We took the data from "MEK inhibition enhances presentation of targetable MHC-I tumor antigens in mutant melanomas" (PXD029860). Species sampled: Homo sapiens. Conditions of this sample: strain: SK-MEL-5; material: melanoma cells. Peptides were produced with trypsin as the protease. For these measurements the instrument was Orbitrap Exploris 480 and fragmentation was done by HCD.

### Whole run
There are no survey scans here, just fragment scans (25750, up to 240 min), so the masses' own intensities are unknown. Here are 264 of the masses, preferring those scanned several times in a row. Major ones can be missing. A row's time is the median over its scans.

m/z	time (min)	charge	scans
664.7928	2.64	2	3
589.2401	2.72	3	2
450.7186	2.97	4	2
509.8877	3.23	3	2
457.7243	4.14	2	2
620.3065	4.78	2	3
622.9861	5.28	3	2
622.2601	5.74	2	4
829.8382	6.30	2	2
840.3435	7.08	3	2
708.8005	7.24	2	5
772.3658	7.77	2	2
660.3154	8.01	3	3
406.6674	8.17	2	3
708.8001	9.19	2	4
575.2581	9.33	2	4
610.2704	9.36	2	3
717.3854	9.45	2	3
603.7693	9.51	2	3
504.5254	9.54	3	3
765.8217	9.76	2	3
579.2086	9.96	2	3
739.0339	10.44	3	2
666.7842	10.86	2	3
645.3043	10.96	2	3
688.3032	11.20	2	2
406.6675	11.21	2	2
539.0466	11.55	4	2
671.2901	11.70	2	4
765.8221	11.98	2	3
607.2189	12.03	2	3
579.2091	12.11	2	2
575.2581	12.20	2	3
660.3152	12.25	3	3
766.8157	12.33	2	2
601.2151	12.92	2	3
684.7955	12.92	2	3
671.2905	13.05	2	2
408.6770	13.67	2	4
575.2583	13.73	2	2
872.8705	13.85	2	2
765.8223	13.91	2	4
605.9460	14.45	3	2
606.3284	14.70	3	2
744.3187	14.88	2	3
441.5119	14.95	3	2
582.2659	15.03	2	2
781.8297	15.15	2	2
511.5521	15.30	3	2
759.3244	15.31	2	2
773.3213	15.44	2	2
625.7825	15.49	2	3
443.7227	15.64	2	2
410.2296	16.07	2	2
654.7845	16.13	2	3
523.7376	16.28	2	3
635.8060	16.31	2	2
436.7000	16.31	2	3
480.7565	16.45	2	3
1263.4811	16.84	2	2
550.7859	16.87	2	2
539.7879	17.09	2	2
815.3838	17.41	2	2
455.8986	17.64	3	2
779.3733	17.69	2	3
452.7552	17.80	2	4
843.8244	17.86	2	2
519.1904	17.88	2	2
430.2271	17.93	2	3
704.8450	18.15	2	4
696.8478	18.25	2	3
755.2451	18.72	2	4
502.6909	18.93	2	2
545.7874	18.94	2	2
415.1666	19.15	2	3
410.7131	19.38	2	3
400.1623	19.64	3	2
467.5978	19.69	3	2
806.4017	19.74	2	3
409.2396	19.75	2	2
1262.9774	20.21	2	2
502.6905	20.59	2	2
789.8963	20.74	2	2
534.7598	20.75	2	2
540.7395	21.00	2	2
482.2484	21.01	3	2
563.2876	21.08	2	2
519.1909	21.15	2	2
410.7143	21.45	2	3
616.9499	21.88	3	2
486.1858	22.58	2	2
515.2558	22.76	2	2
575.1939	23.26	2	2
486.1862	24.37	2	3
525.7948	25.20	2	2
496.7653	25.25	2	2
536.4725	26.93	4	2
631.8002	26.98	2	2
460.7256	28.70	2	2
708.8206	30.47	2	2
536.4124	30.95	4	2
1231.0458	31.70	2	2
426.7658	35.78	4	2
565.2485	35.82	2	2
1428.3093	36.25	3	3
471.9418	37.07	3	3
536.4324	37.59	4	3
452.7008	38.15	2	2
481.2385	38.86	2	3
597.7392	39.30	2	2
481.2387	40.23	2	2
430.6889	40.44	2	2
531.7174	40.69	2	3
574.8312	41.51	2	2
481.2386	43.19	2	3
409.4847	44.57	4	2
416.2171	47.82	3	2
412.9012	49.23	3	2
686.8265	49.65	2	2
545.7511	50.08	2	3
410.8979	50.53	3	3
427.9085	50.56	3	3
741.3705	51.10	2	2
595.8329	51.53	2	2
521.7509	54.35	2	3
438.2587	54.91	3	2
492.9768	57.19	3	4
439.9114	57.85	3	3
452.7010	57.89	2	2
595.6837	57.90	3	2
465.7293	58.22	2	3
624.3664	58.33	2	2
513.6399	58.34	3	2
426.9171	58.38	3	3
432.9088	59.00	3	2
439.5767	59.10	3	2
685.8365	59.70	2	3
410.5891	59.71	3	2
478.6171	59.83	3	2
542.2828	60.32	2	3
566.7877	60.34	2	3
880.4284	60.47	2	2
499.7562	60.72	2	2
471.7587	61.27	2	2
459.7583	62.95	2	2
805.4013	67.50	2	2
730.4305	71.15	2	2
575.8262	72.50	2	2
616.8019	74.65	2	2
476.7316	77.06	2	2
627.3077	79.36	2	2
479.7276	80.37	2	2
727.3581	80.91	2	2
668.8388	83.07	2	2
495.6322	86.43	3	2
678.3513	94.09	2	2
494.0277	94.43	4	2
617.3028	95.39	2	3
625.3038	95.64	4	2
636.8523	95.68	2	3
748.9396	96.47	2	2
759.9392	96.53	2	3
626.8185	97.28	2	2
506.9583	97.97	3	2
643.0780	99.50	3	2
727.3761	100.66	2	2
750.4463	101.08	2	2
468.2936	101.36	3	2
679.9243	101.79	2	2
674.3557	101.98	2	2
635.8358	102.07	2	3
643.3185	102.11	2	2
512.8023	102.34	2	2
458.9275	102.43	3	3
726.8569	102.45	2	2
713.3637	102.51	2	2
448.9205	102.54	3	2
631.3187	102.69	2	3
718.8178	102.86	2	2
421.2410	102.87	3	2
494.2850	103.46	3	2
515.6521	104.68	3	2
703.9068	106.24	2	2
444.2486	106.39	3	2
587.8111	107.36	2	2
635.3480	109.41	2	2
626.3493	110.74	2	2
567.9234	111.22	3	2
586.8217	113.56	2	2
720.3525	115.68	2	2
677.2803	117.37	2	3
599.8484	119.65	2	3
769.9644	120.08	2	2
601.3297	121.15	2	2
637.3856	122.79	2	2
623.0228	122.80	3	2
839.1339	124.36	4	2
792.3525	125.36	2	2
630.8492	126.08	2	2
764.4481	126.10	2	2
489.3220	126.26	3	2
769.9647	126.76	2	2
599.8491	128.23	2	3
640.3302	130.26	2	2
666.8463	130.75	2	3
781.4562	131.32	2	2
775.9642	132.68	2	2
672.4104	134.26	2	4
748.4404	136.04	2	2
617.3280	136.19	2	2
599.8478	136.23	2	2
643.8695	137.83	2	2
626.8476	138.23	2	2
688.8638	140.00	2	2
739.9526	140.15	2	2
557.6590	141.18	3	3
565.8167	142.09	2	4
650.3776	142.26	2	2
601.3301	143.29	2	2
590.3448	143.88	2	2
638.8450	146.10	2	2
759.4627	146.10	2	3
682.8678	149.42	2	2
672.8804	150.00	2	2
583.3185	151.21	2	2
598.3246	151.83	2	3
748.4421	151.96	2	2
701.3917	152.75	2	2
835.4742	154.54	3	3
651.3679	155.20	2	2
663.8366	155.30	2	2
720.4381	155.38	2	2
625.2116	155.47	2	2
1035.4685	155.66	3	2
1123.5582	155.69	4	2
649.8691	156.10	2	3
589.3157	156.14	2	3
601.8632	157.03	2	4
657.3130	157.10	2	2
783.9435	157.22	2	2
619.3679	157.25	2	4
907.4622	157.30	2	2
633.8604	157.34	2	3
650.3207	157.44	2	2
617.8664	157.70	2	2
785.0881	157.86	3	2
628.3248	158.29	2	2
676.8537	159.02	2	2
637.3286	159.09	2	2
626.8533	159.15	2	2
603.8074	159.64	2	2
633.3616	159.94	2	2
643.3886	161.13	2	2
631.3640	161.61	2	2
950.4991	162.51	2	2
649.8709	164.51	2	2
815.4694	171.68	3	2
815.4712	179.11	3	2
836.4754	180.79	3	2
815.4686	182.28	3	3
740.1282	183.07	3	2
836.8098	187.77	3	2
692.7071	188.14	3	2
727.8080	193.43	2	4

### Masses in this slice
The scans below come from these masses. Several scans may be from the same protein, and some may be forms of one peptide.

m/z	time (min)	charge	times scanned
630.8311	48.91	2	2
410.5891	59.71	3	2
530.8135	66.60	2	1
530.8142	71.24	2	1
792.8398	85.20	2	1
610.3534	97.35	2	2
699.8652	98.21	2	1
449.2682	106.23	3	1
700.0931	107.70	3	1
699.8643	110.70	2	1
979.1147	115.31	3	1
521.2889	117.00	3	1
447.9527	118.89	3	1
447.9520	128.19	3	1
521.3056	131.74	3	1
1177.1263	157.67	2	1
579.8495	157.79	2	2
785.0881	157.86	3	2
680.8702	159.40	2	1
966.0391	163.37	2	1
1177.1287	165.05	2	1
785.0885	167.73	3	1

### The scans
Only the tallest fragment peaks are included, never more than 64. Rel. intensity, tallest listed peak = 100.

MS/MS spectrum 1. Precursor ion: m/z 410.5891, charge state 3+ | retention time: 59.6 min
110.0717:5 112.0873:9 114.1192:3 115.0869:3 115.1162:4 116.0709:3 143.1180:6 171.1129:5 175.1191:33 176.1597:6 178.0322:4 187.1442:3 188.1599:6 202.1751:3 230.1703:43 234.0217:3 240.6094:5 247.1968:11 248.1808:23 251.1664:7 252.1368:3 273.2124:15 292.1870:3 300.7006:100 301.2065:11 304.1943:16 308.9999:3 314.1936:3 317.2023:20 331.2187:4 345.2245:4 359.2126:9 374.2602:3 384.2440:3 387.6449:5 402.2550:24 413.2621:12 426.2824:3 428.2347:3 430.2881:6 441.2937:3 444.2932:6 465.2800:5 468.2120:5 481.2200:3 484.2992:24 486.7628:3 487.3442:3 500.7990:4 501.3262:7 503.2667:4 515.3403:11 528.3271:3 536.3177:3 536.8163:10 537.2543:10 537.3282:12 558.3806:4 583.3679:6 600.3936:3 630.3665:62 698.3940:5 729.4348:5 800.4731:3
Assignments:
175.12	y1 +R
331.22	y2 +R
430.29	y3 +V
251.17	y4^2 +A
465.28	y8^2
301.21	b1 +(+229.16)-A
501.33	b3 +IS
729.43	b5 +DL
800.47	b6 +A
528.33	b8^2 +VR
314.19	y2-17
413.26	y3-17
484.30	y4-17
273.21	a1
112.09	imm. R-17
230.17	tag ion
Leading candidate: (+229.16)-AISDLAVRR [0.80]

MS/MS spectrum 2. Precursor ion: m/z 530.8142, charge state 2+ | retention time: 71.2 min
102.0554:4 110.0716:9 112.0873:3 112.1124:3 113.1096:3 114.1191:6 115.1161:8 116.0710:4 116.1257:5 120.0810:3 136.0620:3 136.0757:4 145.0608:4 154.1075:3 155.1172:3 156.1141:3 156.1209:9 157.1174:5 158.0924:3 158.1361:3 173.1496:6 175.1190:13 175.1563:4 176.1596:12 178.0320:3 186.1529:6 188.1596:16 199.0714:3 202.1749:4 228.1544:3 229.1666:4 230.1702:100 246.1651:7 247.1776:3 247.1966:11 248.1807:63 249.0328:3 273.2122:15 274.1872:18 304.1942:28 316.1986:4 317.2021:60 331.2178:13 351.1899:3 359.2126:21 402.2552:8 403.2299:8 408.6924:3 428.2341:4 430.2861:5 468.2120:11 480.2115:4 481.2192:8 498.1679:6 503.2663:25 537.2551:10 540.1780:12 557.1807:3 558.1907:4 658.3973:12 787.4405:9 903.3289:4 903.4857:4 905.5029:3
Assignments:
175.12	y1 +R
274.19	y2 +V
403.23	y3 +E
331.22	b1 +(+229.16)-T
430.29	b2 +V
658.40	b4 +ID
787.44	b5 +E
158.09	y1-17
102.06	imm. E
112.09	imm. R-17
230.17	tag ion
Leading candidate: (+229.16)-TVIDEVR [0.60]
From: Tubulin alpha-1A chain (TUBA1A, Q71U36) (or a close relative), if the peptide is right

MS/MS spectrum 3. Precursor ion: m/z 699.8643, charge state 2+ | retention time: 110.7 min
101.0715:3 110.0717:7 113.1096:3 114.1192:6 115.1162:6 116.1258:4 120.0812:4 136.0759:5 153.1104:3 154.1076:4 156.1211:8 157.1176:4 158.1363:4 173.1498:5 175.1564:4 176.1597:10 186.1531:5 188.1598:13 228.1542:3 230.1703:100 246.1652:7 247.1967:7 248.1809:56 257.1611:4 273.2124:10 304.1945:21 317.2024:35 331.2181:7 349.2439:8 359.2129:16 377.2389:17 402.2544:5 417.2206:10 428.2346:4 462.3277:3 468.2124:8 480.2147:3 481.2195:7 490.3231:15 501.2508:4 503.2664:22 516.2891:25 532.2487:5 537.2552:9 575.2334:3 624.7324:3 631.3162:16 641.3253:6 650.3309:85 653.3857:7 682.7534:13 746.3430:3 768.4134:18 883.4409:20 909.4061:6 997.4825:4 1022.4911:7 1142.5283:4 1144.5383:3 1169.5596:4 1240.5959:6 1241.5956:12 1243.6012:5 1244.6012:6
Assignments:
516.29	y4
631.32	y5 +D
746.34	y6 +D
909.41	y7 +Y
1022.49	y8 +L
377.24	b1 +(+229.16)-F
490.32	b2 +L
653.39	b3 +Y
768.41	b4 +D
883.44	b5 +D
997.48	b6 +N
641.33	b8^2 +QR
257.16	y2-17
349.24	a1
462.33	a2
101.07	imm. Q
120.08	imm. F
136.08	imm. Y
230.17	tag ion
Leading candidate: (+229.16)-FLYDDNQRV [0.99]
From: DNA topoisomerase 2-beta (TOP2B, Q02880) (or a close relative)

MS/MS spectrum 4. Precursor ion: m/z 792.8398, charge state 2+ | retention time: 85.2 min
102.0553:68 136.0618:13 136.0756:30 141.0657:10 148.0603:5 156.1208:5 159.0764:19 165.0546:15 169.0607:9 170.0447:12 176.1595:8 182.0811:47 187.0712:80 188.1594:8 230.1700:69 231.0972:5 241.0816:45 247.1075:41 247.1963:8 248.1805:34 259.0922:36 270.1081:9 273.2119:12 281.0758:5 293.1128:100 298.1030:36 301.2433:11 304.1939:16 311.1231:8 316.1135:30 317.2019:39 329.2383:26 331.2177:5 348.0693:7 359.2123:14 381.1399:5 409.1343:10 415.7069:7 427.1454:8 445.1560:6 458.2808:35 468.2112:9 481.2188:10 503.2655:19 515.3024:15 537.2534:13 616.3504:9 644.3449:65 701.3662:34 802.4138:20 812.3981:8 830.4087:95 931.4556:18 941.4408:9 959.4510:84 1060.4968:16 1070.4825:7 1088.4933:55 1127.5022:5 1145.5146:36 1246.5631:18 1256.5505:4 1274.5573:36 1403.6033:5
Assignments:
182.08	y1 +Y
311.12	y2 +E
329.24	b1 +(+229.16)-V
458.28	b2 +E
515.30	b3 +G
644.34	b4 +E
701.37	b5 +G
830.41	b6 +E
959.45	b7 +E
1088.49	b8 +E
1145.51	b9 +G
1274.56	b10 +E
1403.60	b11 +E
293.11	y2-18
812.40	b6-18
941.44	b7-18
1070.48	b8-18
1127.50	b9-18
1256.55	b10-18
301.24	a1
616.35	a4
802.41	a6
931.46	a7
1060.50	a8
1246.56	a10
159.08	internal EG-28
169.06	internal EG-18
187.07	internal EG
231.10	internal EE-28
241.08	internal EE-18
259.09	internal EE
298.10	internal EGE-18
316.11	internal EGE
445.16	internal EGEE
102.06	imm. E
136.08	imm. Y
230.17	tag ion
Leading candidate: (+229.16)-VEGEGEEEGEEY [0.99]
From: Tubulin alpha-1A chain (TUBA1A, Q71U36) (or a close relative)

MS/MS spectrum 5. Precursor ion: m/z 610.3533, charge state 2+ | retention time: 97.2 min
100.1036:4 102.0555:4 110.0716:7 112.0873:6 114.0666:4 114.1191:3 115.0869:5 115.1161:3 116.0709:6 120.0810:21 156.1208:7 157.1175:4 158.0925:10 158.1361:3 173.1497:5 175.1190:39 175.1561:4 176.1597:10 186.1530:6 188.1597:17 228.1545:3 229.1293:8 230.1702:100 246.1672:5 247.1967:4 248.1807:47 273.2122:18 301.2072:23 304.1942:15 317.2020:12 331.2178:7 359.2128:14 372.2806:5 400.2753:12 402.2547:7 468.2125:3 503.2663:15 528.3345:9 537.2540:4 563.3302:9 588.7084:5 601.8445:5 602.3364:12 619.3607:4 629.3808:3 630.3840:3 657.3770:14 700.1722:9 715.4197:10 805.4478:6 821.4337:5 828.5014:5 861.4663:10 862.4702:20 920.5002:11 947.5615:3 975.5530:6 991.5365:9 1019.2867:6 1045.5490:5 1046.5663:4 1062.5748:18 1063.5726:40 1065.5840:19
Assignments:
175.12	y1 +R
563.33	y5
301.21	b1 +(+229.16)-A
400.28	b2 +V
528.33	b3 +Q
657.38	b4 +E
861.47	b6 +FG
158.09	y1-17
229.13	y2-17
273.21	a1
372.28	a2
629.38	a4
601.84	precursor-17^2
102.06	imm. E
112.09	imm. R-17
120.08	imm. F
230.17	tag ion
Leading candidate: (+229.16)-AVQEFGLAR [0.99]
From: PRELI domain-containing protein 1, mitochondrial (PRELID1, Q9Y255)

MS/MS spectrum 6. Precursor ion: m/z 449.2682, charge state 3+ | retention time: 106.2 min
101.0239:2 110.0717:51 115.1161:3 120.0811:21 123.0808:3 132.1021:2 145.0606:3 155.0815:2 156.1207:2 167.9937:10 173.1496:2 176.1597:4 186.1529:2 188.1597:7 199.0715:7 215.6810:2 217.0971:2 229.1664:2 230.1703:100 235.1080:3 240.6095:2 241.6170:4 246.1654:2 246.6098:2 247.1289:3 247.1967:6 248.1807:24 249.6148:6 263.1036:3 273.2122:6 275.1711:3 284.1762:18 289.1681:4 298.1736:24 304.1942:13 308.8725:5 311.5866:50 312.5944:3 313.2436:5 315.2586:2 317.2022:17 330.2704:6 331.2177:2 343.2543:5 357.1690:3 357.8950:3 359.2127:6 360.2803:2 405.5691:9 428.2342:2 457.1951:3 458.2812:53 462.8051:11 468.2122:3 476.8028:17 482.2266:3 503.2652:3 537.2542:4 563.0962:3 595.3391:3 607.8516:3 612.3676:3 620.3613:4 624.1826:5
Assignments:
132.10	y1 +L
247.13	y2 +D
343.25	b1 +(+229.16)-L
458.28	b2 +D
595.34	b3 +H
298.17	b3^2
476.80	b4^2 +K(+229.16)
607.85	b6^2 +FD
289.17	b3-18^2
315.26	a1
620.36	internal K(+229.16)FD
110.07	imm. H
120.08	imm. F
230.17	tag ion
Leading candidate: (+229.16)-LDHK(+229.16)FDL [0.98]
From: Tubulin alpha-1A chain (TUBA1A, Q71U36) (or a close relative)

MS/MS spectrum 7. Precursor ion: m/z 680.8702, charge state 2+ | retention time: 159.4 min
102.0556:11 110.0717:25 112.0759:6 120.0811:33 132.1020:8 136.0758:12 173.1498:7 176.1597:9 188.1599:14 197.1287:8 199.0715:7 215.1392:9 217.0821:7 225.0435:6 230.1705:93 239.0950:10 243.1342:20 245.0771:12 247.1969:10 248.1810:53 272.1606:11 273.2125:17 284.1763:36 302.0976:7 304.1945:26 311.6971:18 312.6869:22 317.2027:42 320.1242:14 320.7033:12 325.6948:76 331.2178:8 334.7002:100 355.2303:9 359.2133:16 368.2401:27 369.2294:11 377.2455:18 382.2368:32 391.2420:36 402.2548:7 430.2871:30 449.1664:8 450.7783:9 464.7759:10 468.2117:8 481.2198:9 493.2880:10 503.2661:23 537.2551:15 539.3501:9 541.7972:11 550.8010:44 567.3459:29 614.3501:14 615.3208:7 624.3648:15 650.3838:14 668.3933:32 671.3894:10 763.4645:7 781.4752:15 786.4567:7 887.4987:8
Assignments:
132.10	y1 +L
317.20	b1 +(+229.16)-S
430.29	b2 +L
567.35	b3 +H
668.39	b4 +T
781.48	b5 +L
391.24	b5^2
464.78	b6^2 +F
493.29	b7^2 +G
550.80	b8^2 +D
615.32	b9^2 +E
243.13	y2-18
650.38	b4-18
763.46	b5-18
382.24	b5-18^2
541.80	b8-18^2
539.35	a3
302.10	internal GDE
320.12	internal FGD
449.17	internal FGDE
102.06	imm. E
110.07	imm. H
120.08	imm. F
230.17	tag ion
Leading candidate: (+229.16)-SLHTLFGDEL [0.99]
From: Albumin (ALB, P02769, Bos taurus), a common contaminant

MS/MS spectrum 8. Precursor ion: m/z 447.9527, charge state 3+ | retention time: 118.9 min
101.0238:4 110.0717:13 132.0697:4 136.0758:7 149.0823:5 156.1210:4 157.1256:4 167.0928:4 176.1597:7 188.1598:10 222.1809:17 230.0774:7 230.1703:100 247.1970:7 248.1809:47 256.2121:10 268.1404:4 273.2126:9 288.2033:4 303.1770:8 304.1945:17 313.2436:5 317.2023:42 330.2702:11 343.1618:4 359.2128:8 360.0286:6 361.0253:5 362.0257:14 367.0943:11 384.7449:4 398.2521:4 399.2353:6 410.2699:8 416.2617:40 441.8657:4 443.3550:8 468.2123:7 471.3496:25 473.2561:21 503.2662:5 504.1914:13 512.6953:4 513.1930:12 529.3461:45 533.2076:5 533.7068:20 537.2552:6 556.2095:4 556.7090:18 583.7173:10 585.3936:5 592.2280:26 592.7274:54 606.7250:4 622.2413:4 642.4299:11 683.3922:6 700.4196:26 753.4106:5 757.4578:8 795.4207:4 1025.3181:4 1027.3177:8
Assignments:
288.20	y2 +LR
416.26	y4 +AG
529.35	y5 +L
642.43	y6 +L
757.46	y7 +D
471.35	b2 +K(+229.16)L
585.39	b3 +N
700.42	b4 +D
399.24	y4-17
683.39	b4-17
398.25	b5-18^2
330.27	a1
443.36	a2
343.16	internal LND
230.17	tag ion
Leading candidate: K(+229.16)LNDLLAGLR [0.50]; or K(+229.16)LNLDLAGLR [0.15]
The peaks leave doubt about the order of one residue pair.

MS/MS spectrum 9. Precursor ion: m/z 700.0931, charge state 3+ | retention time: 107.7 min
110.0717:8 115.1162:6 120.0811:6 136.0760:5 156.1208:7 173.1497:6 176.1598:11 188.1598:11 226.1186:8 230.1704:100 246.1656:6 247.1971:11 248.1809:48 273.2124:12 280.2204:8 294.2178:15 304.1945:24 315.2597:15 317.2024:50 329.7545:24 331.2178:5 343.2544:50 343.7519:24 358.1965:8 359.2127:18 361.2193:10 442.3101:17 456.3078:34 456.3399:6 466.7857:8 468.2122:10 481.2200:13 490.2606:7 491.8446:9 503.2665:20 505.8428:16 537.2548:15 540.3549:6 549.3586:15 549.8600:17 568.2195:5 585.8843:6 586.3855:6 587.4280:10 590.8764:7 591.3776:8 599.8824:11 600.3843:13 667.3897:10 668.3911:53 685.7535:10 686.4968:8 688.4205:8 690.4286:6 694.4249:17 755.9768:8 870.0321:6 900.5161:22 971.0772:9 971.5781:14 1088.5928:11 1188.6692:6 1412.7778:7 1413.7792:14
Assignments:
361.22	y3 +VSR
490.26	y4 +E
900.52	y8
1088.59	y10 +ST
1412.78	y13 +PQV
587.43	b1 +(+229.16)-K(+229.16)
294.22	b1^2
686.50	b2 +V
343.75	b2^2
456.31	b4^2 +PQ
505.84	b5^2 +V
549.36	b6^2 +S
599.88	b7^2 +T
540.35	b6-18^2
590.88	b7-18^2
230.17	tag ion
549.86	b6^2 iso1
591.38	b7-18^2 iso1
600.38	b7^2 iso1
Leading candidate: (+229.16)-K(+229.16)VPQVSTPTLVEVSR [0.99]
From: Albumin (ALB, P02769, Bos taurus), a common contaminant

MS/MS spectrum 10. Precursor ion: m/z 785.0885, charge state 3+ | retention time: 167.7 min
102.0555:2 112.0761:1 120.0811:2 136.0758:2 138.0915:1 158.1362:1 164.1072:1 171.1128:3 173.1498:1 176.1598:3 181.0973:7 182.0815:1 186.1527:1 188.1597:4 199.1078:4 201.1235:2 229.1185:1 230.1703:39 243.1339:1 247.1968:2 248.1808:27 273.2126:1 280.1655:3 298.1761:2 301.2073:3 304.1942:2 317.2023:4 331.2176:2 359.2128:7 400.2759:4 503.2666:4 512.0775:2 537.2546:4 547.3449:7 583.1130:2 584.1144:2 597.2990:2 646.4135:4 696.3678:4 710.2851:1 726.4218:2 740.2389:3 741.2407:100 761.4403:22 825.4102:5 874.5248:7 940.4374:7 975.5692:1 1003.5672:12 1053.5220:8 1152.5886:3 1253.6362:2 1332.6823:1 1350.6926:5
Assignments:
182.08	y1 +Y
597.30	y5
696.37	y6 +V
825.41	y7 +E
940.44	y8 +D
1053.52	y9 +I
1152.59	y10 +V
1253.64	y11 +T
1350.69	y12 +P
301.21	b1 +(+229.16)-A
400.28	b2 +V
547.34	b3 +F
646.41	b4 +V
761.44	b5 +D
874.52	b6 +L
1003.57	b7 +E
1332.68	y12-18
273.21	a1
975.57	a7
280.17	internal PTV-18
298.18	internal PTV
102.06	imm. E
120.08	imm. F
136.08	imm. Y
230.17	tag ion
Leading candidate: (+229.16)-AVFVDLEPTVIDEVRTGTY [0.99]
From: Tubulin alpha-1A chain (TUBA1A, Q71U36) (or a close relative)

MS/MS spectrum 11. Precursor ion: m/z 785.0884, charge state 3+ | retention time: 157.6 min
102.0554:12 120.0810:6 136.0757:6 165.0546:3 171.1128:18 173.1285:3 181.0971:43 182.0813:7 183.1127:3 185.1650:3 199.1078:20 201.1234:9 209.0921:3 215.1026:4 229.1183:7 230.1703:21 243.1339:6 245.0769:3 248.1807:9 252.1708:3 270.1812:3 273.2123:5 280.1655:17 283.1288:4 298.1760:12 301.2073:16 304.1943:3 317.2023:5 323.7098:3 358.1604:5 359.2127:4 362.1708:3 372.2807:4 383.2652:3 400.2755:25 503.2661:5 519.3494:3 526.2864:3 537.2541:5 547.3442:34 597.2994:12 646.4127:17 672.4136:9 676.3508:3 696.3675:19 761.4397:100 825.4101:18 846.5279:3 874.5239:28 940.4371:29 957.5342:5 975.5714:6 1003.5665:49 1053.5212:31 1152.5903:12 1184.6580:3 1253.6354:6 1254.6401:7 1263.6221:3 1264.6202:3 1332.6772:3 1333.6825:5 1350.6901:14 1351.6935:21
Same precursor as scan 10, but 10 min earlier. The peaks in common include that scan's y5, y6, y7, y8, y9, y10, y11 and y12.
Assignments:
182.08	y1 +Y
283.13	y2 +T
597.30	y5 +RTG
696.37	y6 +V
825.41	y7 +E
940.44	y8 +D
1053.52	y9 +I
1152.59	y10 +V
1253.64	y11 +T
1350.69	y12 +P
301.21	b1 +(+229.16)-A
400.28	b2 +V
547.34	b3 +F
646.41	b4 +V
761.44	b5 +D
874.52	b6 +L
1003.57	b7 +E
1332.68	y12-18
273.21	a1
372.28	a2
519.35	a3
846.53	a6
975.57	a7
171.11	internal PT-28
173.13	internal TV-28
181.10	internal PT-18
183.11	internal TV-18
199.11	internal PT
201.12	internal TV
215.10	internal VD
229.12	internal DL
243.13	internal LE
245.08	internal DE
280.17	internal PTV-18
298.18	internal PTV
358.16	internal DLE
362.17	internal FVD
526.29	internal PTVID
102.06	imm. E
120.08	imm. F
136.08	imm. Y
230.17	tag ion
1254.64	y11 iso1
1333.68	y12-18 iso1
1351.69	y12 iso1
Leading candidate: (+229.16)-AVFVDLEPTVIDEVRTGTY [0.99]
From: Tubulin alpha-1A chain (TUBA1A, Q71U36) (or a close relative)

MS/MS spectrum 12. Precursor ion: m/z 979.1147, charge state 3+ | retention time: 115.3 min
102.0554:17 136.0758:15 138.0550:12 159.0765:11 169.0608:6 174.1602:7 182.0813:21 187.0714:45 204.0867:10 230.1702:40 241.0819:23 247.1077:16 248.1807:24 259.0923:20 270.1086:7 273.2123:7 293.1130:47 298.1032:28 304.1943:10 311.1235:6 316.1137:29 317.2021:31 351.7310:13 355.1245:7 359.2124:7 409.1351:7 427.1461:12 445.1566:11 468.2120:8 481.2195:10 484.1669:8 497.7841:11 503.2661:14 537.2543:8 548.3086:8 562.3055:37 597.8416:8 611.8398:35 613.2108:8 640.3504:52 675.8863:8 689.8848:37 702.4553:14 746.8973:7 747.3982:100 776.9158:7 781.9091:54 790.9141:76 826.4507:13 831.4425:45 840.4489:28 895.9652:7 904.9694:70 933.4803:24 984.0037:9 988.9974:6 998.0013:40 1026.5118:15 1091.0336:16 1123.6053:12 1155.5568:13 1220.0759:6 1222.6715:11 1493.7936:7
Assignments:
182.08	y1 +Y
311.12	y2 +E
702.46	b2 +(+229.16)-K(+229.16)D
351.73	b2^2
497.78	b4^2 +YE
1123.61	b5 +E
562.31	b5^2
1222.67	b6 +V
611.84	b6^2
640.35	b7^2 +G
689.88	b8^2 +V
1493.79	b9 +D
747.40	b9^2
790.91	b10^2 +S
840.45	b11^2 +V
904.97	b12^2 +E
933.48	b13^2 +G
998.00	b14^2 +E
1026.51	b15^2 +G
1091.03	b16^2 +E
1155.56	b17^2 +E
1220.08	b18^2 +E
293.11	y2-18
781.91	b10-18^2
831.44	b11-18^2
895.97	b12-18^2
989.00	b14-18^2
159.08	internal EG-28
169.06	internal EG-18
187.07	internal EG
241.08	internal EE-18
259.09	internal EE
298.10	internal EGE-18
316.11	internal EGE
445.16	internal EGEE
102.06	imm. E
136.08	imm. Y
230.17	tag ion
Leading candidate: (+229.16)-K(+229.16)DYEEVGVDSVEGEGEEEGEEY [0.99]
From: Tubulin alpha-1A chain (TUBA1A, Q71U36) (or a close relative)

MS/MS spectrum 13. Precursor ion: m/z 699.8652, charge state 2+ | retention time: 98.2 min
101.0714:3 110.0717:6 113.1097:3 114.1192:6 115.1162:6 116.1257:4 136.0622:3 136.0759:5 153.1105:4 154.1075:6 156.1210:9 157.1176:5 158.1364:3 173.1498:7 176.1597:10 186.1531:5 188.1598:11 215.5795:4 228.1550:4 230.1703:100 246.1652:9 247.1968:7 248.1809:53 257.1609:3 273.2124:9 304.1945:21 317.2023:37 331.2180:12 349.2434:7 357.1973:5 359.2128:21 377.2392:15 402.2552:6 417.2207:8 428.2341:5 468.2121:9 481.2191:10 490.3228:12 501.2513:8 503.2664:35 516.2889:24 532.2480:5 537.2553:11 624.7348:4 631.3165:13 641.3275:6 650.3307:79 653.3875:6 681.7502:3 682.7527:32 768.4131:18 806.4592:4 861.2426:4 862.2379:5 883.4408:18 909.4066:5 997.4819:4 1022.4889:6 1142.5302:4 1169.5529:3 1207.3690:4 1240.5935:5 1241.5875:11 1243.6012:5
Same precursor as scan 3, but 12 min earlier. The peaks in common include that scan's b4, b5, b6, b8^2, y4, y5, y7 and y8.
Assignments:
516.29	y4
631.32	y5 +D
909.41	y7 +YD
1022.49	y8 +L
377.24	b1 +(+229.16)-F
490.32	b2 +L
653.39	b3 +Y
768.41	b4 +D
883.44	b5 +D
997.48	b6 +N
641.33	b8^2 +QR
257.16	y2-17
349.24	a1
101.07	imm. Q
136.08	imm. Y
230.17	tag ion
Leading candidate: (+229.16)-FLYDDNQRV [0.99]
From: DNA topoisomerase 2-beta (TOP2B, Q02880) (or a close relative)

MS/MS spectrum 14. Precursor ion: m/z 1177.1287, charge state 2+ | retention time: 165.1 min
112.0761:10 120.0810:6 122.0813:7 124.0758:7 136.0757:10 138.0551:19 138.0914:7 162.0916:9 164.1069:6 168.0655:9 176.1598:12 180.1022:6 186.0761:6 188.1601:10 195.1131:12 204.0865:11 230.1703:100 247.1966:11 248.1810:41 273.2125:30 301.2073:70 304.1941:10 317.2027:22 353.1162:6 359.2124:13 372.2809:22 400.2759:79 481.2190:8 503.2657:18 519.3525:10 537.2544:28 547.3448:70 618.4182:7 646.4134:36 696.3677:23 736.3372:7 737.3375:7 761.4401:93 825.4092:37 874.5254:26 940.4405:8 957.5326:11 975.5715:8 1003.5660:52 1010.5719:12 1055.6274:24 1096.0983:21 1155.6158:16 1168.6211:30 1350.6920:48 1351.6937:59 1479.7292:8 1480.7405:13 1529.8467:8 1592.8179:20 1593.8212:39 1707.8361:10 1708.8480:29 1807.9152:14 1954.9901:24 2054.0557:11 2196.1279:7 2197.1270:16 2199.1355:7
The same neutral mass as scan 11, at another charge, but 7 min later. Recurring here: scan 11's b4, b5, b6, b7, y6, y7, y8 and y12.
Assignments:
696.37	y6
825.41	y7 +E
940.44	y8 +D
1350.69	y12
1479.73	y13 +E
1592.82	y14 +L
1707.84	y15 +D
301.21	b1 +(+229.16)-A
400.28	b2 +V
547.34	b3 +F
646.41	b4 +V
761.44	b5 +D
874.53	b6 +L
1003.57	b7 +E
273.21	a1
372.28	a2
519.35	a3
618.42	a4
975.57	a7
1168.62	precursor-17^2
120.08	imm. F
136.08	imm. Y
230.17	tag ion
1351.69	y12 iso1
1480.74	y13 iso1
Leading candidate: (+229.16)-AVFVDLEPTVIDEVRTGTY [0.99]
From: Tubulin alpha-1A chain (TUBA1A, Q71U36) (or a close relative)

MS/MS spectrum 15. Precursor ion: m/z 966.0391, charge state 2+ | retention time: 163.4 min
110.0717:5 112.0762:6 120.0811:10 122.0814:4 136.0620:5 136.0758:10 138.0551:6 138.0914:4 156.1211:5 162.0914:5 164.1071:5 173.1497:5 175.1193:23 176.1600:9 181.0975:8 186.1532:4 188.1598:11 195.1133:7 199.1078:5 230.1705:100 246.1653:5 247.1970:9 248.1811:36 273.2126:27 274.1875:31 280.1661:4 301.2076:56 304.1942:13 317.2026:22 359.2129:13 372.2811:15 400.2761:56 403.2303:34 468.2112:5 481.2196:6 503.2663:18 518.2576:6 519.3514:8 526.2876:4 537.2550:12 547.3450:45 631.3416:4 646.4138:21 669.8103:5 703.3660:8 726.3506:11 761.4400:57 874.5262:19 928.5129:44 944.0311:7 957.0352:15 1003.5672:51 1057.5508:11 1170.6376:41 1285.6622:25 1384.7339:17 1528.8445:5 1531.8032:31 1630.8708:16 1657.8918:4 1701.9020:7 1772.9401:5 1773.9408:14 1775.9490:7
Against scan 14, this peptide measures about 422.18 Da lighter. Recurring here: that scan's b1, b2, b3, b4, b5, b6 and b7. Shifted by that mass: scan 14's y6 to 274.19 (y2 here), y7 to 403.23 (y3 here), y8 to 518.26 (y4 here), y12 to 928.51 (y8 here), y13 to 1057.55 (y9 here).
Assignments:
175.12	y1 +R
274.19	y2 +V
403.23	y3 +E
518.26	y4 +D
631.34	y5 +I
928.51	y8 +PTV
1057.55	y9 +E
1170.64	y10 +L
1285.66	y11 +D
1384.73	y12 +V
1531.80	y13 +F
1630.87	y14 +V
301.21	b1 +(+229.16)-A
400.28	b2 +V
547.35	b3 +F
646.41	b4 +V
761.44	b5 +D
874.53	b6 +L
1003.57	b7 +E
1528.84	b12
1657.89	b13 +E
273.21	a1
372.28	a2
519.35	a3
957.04	precursor-18^2
181.10	internal PT-18
199.11	internal PT
526.29	internal PTVID
120.08	imm. F
230.17	tag ion
Leading candidate: (+229.16)-AVFVDLEPTVIDEVR [0.99]
From: Tubulin alpha-1A chain (TUBA1A, Q71U36) (or a close relative)

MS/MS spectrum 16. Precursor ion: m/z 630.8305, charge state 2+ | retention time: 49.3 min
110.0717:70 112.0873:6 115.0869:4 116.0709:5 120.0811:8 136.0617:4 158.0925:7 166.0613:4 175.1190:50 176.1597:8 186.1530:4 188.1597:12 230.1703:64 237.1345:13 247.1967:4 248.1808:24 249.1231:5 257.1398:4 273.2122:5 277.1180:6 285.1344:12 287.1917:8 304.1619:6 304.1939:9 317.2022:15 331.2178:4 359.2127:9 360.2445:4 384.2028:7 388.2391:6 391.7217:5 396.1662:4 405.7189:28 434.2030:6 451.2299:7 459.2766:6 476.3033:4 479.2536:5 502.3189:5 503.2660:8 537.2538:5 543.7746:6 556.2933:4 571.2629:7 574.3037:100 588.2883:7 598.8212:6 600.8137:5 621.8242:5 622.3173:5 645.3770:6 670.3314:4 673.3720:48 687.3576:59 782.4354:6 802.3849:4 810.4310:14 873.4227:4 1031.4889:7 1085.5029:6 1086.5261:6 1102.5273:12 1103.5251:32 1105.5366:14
Assignments:
175.12	y1 +R
304.16	y2 +E
451.23	y3 +F
588.29	y4 +H
687.36	y5 +V
802.38	y6 +D
873.42	y7 +A
287.19	b1 +(+229.16)-G
388.24	b2 +T
459.28	b3 +A
574.30	b4 +D
673.37	b5 +V
810.43	b6 +H
405.72	b6^2
479.25	b7^2 +F
543.77	b8^2 +E
158.09	y1-17
434.20	y3-17
571.26	y4-17
670.33	y5-17
556.29	b4-18
360.24	a2
645.38	a5
782.44	a6
621.82	precursor-18^2
622.32	precursor-17^2
237.13	internal VH
249.12	internal FE-28
257.14	internal HF-28
277.12	internal FE
285.13	internal HF
384.20	internal VHF
110.07	imm. H
112.09	imm. R-17
120.08	imm. F
230.17	tag ion
Leading candidate: (+229.16)-GTADVHFER [0.99]
From: THO complex subunit 4 (ALYREF, Q86V81)

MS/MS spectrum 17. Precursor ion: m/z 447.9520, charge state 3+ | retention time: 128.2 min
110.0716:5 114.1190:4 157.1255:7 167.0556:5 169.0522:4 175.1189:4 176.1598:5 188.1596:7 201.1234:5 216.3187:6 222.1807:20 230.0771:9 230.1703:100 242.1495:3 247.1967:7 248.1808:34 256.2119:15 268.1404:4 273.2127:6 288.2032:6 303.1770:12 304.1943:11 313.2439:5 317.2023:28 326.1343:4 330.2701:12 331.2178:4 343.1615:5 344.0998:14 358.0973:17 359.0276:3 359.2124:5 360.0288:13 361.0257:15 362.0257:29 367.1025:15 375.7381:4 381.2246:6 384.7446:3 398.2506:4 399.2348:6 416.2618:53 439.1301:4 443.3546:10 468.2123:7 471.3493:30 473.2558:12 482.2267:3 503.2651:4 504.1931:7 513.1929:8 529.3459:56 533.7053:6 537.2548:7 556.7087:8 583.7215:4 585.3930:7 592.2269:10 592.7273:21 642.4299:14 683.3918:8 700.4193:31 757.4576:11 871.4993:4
Assignments:
175.12	y1 +R
288.20	y2 +L
416.26	y4 +AG
529.35	y5 +L
642.43	y6 +L
757.46	y7 +D
871.50	y8 +N
471.35	b2 +K(+229.16)L
585.39	b3 +N
700.42	b4 +D
399.23	y4-17
683.39	b4-17
398.25	b5-18^2
330.27	a1
443.35	a2
242.15	internal LAG
343.16	internal LND
230.17	tag ion
Leading candidate: K(+229.16)LNDLLAGLR [0.55]; or K(+229.16)LNLDLAGLR [0.15]
The peaks leave doubt about the order of one residue pair.

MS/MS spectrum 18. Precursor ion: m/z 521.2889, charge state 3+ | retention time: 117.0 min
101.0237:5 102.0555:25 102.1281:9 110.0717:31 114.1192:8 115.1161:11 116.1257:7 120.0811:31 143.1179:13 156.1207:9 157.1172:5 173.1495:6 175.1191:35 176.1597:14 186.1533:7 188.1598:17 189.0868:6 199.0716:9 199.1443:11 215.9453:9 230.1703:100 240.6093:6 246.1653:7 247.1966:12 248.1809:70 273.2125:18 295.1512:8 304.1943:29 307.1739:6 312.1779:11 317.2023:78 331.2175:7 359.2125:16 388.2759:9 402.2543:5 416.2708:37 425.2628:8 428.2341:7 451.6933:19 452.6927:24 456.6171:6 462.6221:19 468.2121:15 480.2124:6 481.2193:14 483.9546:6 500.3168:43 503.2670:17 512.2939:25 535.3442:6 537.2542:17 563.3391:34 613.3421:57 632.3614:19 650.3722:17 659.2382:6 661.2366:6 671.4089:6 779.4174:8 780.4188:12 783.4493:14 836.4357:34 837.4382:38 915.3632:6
Assignments:
175.12	y1 +R
312.18	y2 +H
425.26	y3 +L
512.29	y4 +S
613.34	y5 +T
307.17	y5^2
783.45	y7 +GI
317.20	b1 +(+229.16)-S
416.27	b2 +V
563.34	b3 +F
650.37	b4 +S
779.42	b5 +E
836.44	b6 +G
295.15	y2-17
632.36	b4-18
388.28	a2
535.34	a3
102.06	imm. E
110.07	imm. H
120.08	imm. F
230.17	tag ion
Leading candidate: (+229.16)-SVFSEGITSLHR [0.99]
From: Formin-1 (FMN1, Q68DA7)

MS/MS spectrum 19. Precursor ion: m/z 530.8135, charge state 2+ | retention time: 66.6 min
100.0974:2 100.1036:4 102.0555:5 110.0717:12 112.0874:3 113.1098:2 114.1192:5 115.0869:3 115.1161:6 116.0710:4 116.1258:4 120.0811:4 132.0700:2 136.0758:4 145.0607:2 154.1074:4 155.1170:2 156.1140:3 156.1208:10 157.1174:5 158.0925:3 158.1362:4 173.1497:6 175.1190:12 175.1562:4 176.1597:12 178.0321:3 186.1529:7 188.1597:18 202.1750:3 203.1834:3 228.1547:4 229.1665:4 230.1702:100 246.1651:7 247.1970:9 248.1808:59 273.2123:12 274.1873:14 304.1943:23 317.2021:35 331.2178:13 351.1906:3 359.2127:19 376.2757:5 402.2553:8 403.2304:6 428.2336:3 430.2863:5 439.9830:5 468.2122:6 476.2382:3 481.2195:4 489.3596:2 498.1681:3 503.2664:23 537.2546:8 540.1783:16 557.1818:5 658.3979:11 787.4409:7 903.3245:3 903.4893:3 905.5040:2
Against scan 15, this peptide measures about 870.45 Da lighter. The peaks in common include that scan's y1, y2 and y3. Moved by the same mass: that scan's b12 to 658.40 (b4 here), b13 to 787.44 (b5 here).
Assignments:
175.12	y1 +R
274.19	y2 +V
403.23	y3 +E
331.22	b1 +(+229.16)-T
430.29	b2 +V
658.40	b4 +ID
787.44	b5 +E
158.09	y1-17
102.06	imm. E
112.09	imm. R-17
230.17	tag ion
Leading candidate: (+229.16)-TVIDEVR [0.60]
From: Tubulin alpha-1A chain (TUBA1A, Q71U36) (or a close relative), if the peptide is right

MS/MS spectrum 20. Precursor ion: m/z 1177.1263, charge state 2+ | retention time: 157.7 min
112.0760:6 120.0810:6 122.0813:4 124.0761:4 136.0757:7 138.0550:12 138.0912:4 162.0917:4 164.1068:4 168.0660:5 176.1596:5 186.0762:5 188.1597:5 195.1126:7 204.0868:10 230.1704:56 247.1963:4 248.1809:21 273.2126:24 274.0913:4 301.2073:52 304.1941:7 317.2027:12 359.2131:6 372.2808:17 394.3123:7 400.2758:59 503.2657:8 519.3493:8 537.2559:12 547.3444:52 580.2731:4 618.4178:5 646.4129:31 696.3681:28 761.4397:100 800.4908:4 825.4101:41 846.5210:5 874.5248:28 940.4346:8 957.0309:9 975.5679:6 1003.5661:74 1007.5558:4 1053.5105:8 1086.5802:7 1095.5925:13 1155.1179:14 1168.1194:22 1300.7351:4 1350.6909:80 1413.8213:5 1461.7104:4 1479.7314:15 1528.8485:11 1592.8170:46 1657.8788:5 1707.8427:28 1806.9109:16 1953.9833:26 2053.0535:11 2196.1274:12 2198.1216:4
Same precursor as scan 14, but 7 min earlier. The peaks in common include scan 14's b7, y6, y7, y8, y12, y13, y14 and y15.
Assignments:
696.37	y6
825.41	y7 +E
940.43	y8 +D
1350.69	y12
1479.73	y13 +E
1592.82	y14 +L
1707.84	y15 +D
1806.91	y16 +V
1953.98	y17 +F
2053.05	y18 +V
301.21	b1 +(+229.16)-A
400.28	b2 +V
547.34	b3 +F
646.41	b4 +V
761.44	b5 +D
874.52	b6 +L
1003.57	b7 +E
1300.74	b10 +PTV
1413.82	b11 +I
1528.85	b12 +D
1657.88	b13 +E
957.03	b15^2 +VR
1007.56	b16^2 +T
580.27	y5-17
1461.71	y13-18
273.21	a1
372.28	a2
519.35	a3
618.42	a4
975.57	a7
1168.12	precursor-18^2
120.08	imm. F
136.08	imm. Y
230.17	tag ion
Leading candidate: (+229.16)-AVFVDLEPTVIDEVRTGTY [0.99]
From: Tubulin alpha-1A chain (TUBA1A, Q71U36) (or a close relative)

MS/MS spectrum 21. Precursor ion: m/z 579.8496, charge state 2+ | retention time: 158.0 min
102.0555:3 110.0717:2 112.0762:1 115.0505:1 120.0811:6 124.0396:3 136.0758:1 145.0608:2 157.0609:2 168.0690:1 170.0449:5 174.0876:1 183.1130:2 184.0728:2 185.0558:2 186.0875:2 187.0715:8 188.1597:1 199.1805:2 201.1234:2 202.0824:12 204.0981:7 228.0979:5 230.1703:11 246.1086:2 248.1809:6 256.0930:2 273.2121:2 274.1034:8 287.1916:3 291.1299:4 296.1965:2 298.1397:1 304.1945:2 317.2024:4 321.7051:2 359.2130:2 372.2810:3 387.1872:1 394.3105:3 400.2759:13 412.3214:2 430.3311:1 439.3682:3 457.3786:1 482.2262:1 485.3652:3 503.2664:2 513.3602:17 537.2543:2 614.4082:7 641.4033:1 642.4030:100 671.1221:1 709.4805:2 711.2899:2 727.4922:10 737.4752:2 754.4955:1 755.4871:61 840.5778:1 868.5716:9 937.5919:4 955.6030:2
Assignments:
204.10	y2 +NA
291.13	y3 +S
287.19	b1 +(+229.16)-G
400.28	b2 +L
513.36	b3 +I
642.40	b4 +E
755.49	b5 +I
868.57	b6 +I
955.60	b7 +S
186.09	y2-18
187.07	y2-17
274.10	y3-17
387.19	y4-17
737.48	b5-18
937.59	b7-18
372.28	a2
485.37	a3
614.41	a4
727.49	a5
840.58	a6
174.09	internal SN-28
183.11	internal IS-18
184.07	internal SN-18
201.12	internal IS
202.08	internal SN
102.06	imm. E
230.17	tag ion
Leading candidate: (+229.16)-GLIEIISNA [0.99]
From: U5 small nuclear ribonucleoprotein 200 kDa helicase (SNRNP200, O75643)

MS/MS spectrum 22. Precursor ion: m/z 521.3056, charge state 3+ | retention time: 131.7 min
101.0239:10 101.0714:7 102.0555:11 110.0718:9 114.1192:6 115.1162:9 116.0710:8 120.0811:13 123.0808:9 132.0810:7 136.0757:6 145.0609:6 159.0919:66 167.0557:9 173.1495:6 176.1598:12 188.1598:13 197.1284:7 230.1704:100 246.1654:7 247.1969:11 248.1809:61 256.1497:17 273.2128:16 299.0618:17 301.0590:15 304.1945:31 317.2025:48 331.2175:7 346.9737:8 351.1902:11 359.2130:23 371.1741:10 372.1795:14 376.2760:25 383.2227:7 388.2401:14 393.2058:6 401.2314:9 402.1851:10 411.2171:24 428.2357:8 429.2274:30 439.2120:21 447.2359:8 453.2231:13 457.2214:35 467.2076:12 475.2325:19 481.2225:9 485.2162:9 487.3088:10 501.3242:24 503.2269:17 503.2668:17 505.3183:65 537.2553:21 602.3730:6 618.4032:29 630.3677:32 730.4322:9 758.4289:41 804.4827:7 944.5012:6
Assignments:
376.28	y1 +K(+229.16)
505.32	y2 +E
618.40	y3 +I
804.48	y4 +W
388.24	b2 +(+229.16)-GT
501.32	b3 +L
630.37	b4 +E
758.43	b5 +Q
944.50	b6 +W
487.31	y2-18
602.37	a4
730.43	a5
101.07	imm. Q
102.06	imm. E
159.09	imm. W
230.17	tag ion
Leading candidate: (+229.16)-GTLEQWIEK(+229.16) [0.99]
From: Interferon-induced, double-stranded RNA-activated protein kinase (EIF2AK2, P19525)

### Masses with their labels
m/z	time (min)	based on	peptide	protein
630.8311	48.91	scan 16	(+229.16)-GTADVHFER	ALYREF
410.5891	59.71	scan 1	(+229.16)-AISDLAVRR (uncertain)	-
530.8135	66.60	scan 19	(+229.16)-TVIDEVR (uncertain)	TUBA1A (or a close relative), if the peptide is right
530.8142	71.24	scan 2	(+229.16)-TVIDEVR (uncertain)	TUBA1A (or a close relative), if the peptide is right
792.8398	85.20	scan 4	(+229.16)-VEGEGEEEGEEY	TUBA1A (or a close relative)
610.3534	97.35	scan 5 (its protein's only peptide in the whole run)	(+229.16)-AVQEFGLAR	PRELID1 (rests on one peptide)
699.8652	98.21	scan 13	(+229.16)-FLYDDNQRV	TOP2B (or a close relative)
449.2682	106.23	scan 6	(+229.16)-LDHK(+229.16)FDL	TUBA1A (or a close relative)
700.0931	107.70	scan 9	(+229.16)-K(+229.16)VPQVSTPTLVEVSR	ALB of Bos taurus, a contaminant
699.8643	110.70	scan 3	(+229.16)-FLYDDNQRV	TOP2B (or a close relative)
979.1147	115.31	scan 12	(+229.16)-K(+229.16)DYEEVGVDSVEGEGEEEGEEY	TUBA1A (or a close relative)
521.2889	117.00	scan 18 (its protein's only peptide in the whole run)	(+229.16)-SVFSEGITSLHR	FMN1 (rests on one peptide)
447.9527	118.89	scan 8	K(+229.16)LNDLLAGLR (uncertain)	-
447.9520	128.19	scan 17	K(+229.16)LNDLLAGLR (uncertain)	-
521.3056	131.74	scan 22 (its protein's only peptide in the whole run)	(+229.16)-GTLEQWIEK(+229.16)	EIF2AK2 (rests on one peptide)
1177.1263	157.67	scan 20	(+229.16)-AVFVDLEPTVIDEVRTGTY	TUBA1A (or a close relative)
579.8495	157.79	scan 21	(+229.16)-GLIEIISNA	SNRNP200
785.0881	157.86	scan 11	(+229.16)-AVFVDLEPTVIDEVRTGTY	TUBA1A (or a close relative)
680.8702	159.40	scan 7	(+229.16)-SLHTLFGDEL	ALB of Bos taurus, a contaminant
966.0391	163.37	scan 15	(+229.16)-AVFVDLEPTVIDEVR	TUBA1A (or a close relative)
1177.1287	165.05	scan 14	(+229.16)-AVFVDLEPTVIDEVRTGTY	TUBA1A (or a close relative)
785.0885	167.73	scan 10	(+229.16)-AVFVDLEPTVIDEVRTGTY	TUBA1A (or a close relative)

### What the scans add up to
- Scans 4, 6, 10, 11, 12, 14, 15 and 20: 5 peptides of Tubulin alpha-1A chain (TUBA1A, Q71U36). These scans cover residues 65-83, 391-397 and 430-451 of its 451 residues. Each could also come from a close relative. Scans 2 and 19 may belong here too.
- Scans 7 and 9: 2 peptides of Albumin (ALB, P02769, Bos taurus), a common contaminant. These scans cover residues 89-98 and 437-451 of its 607 residues.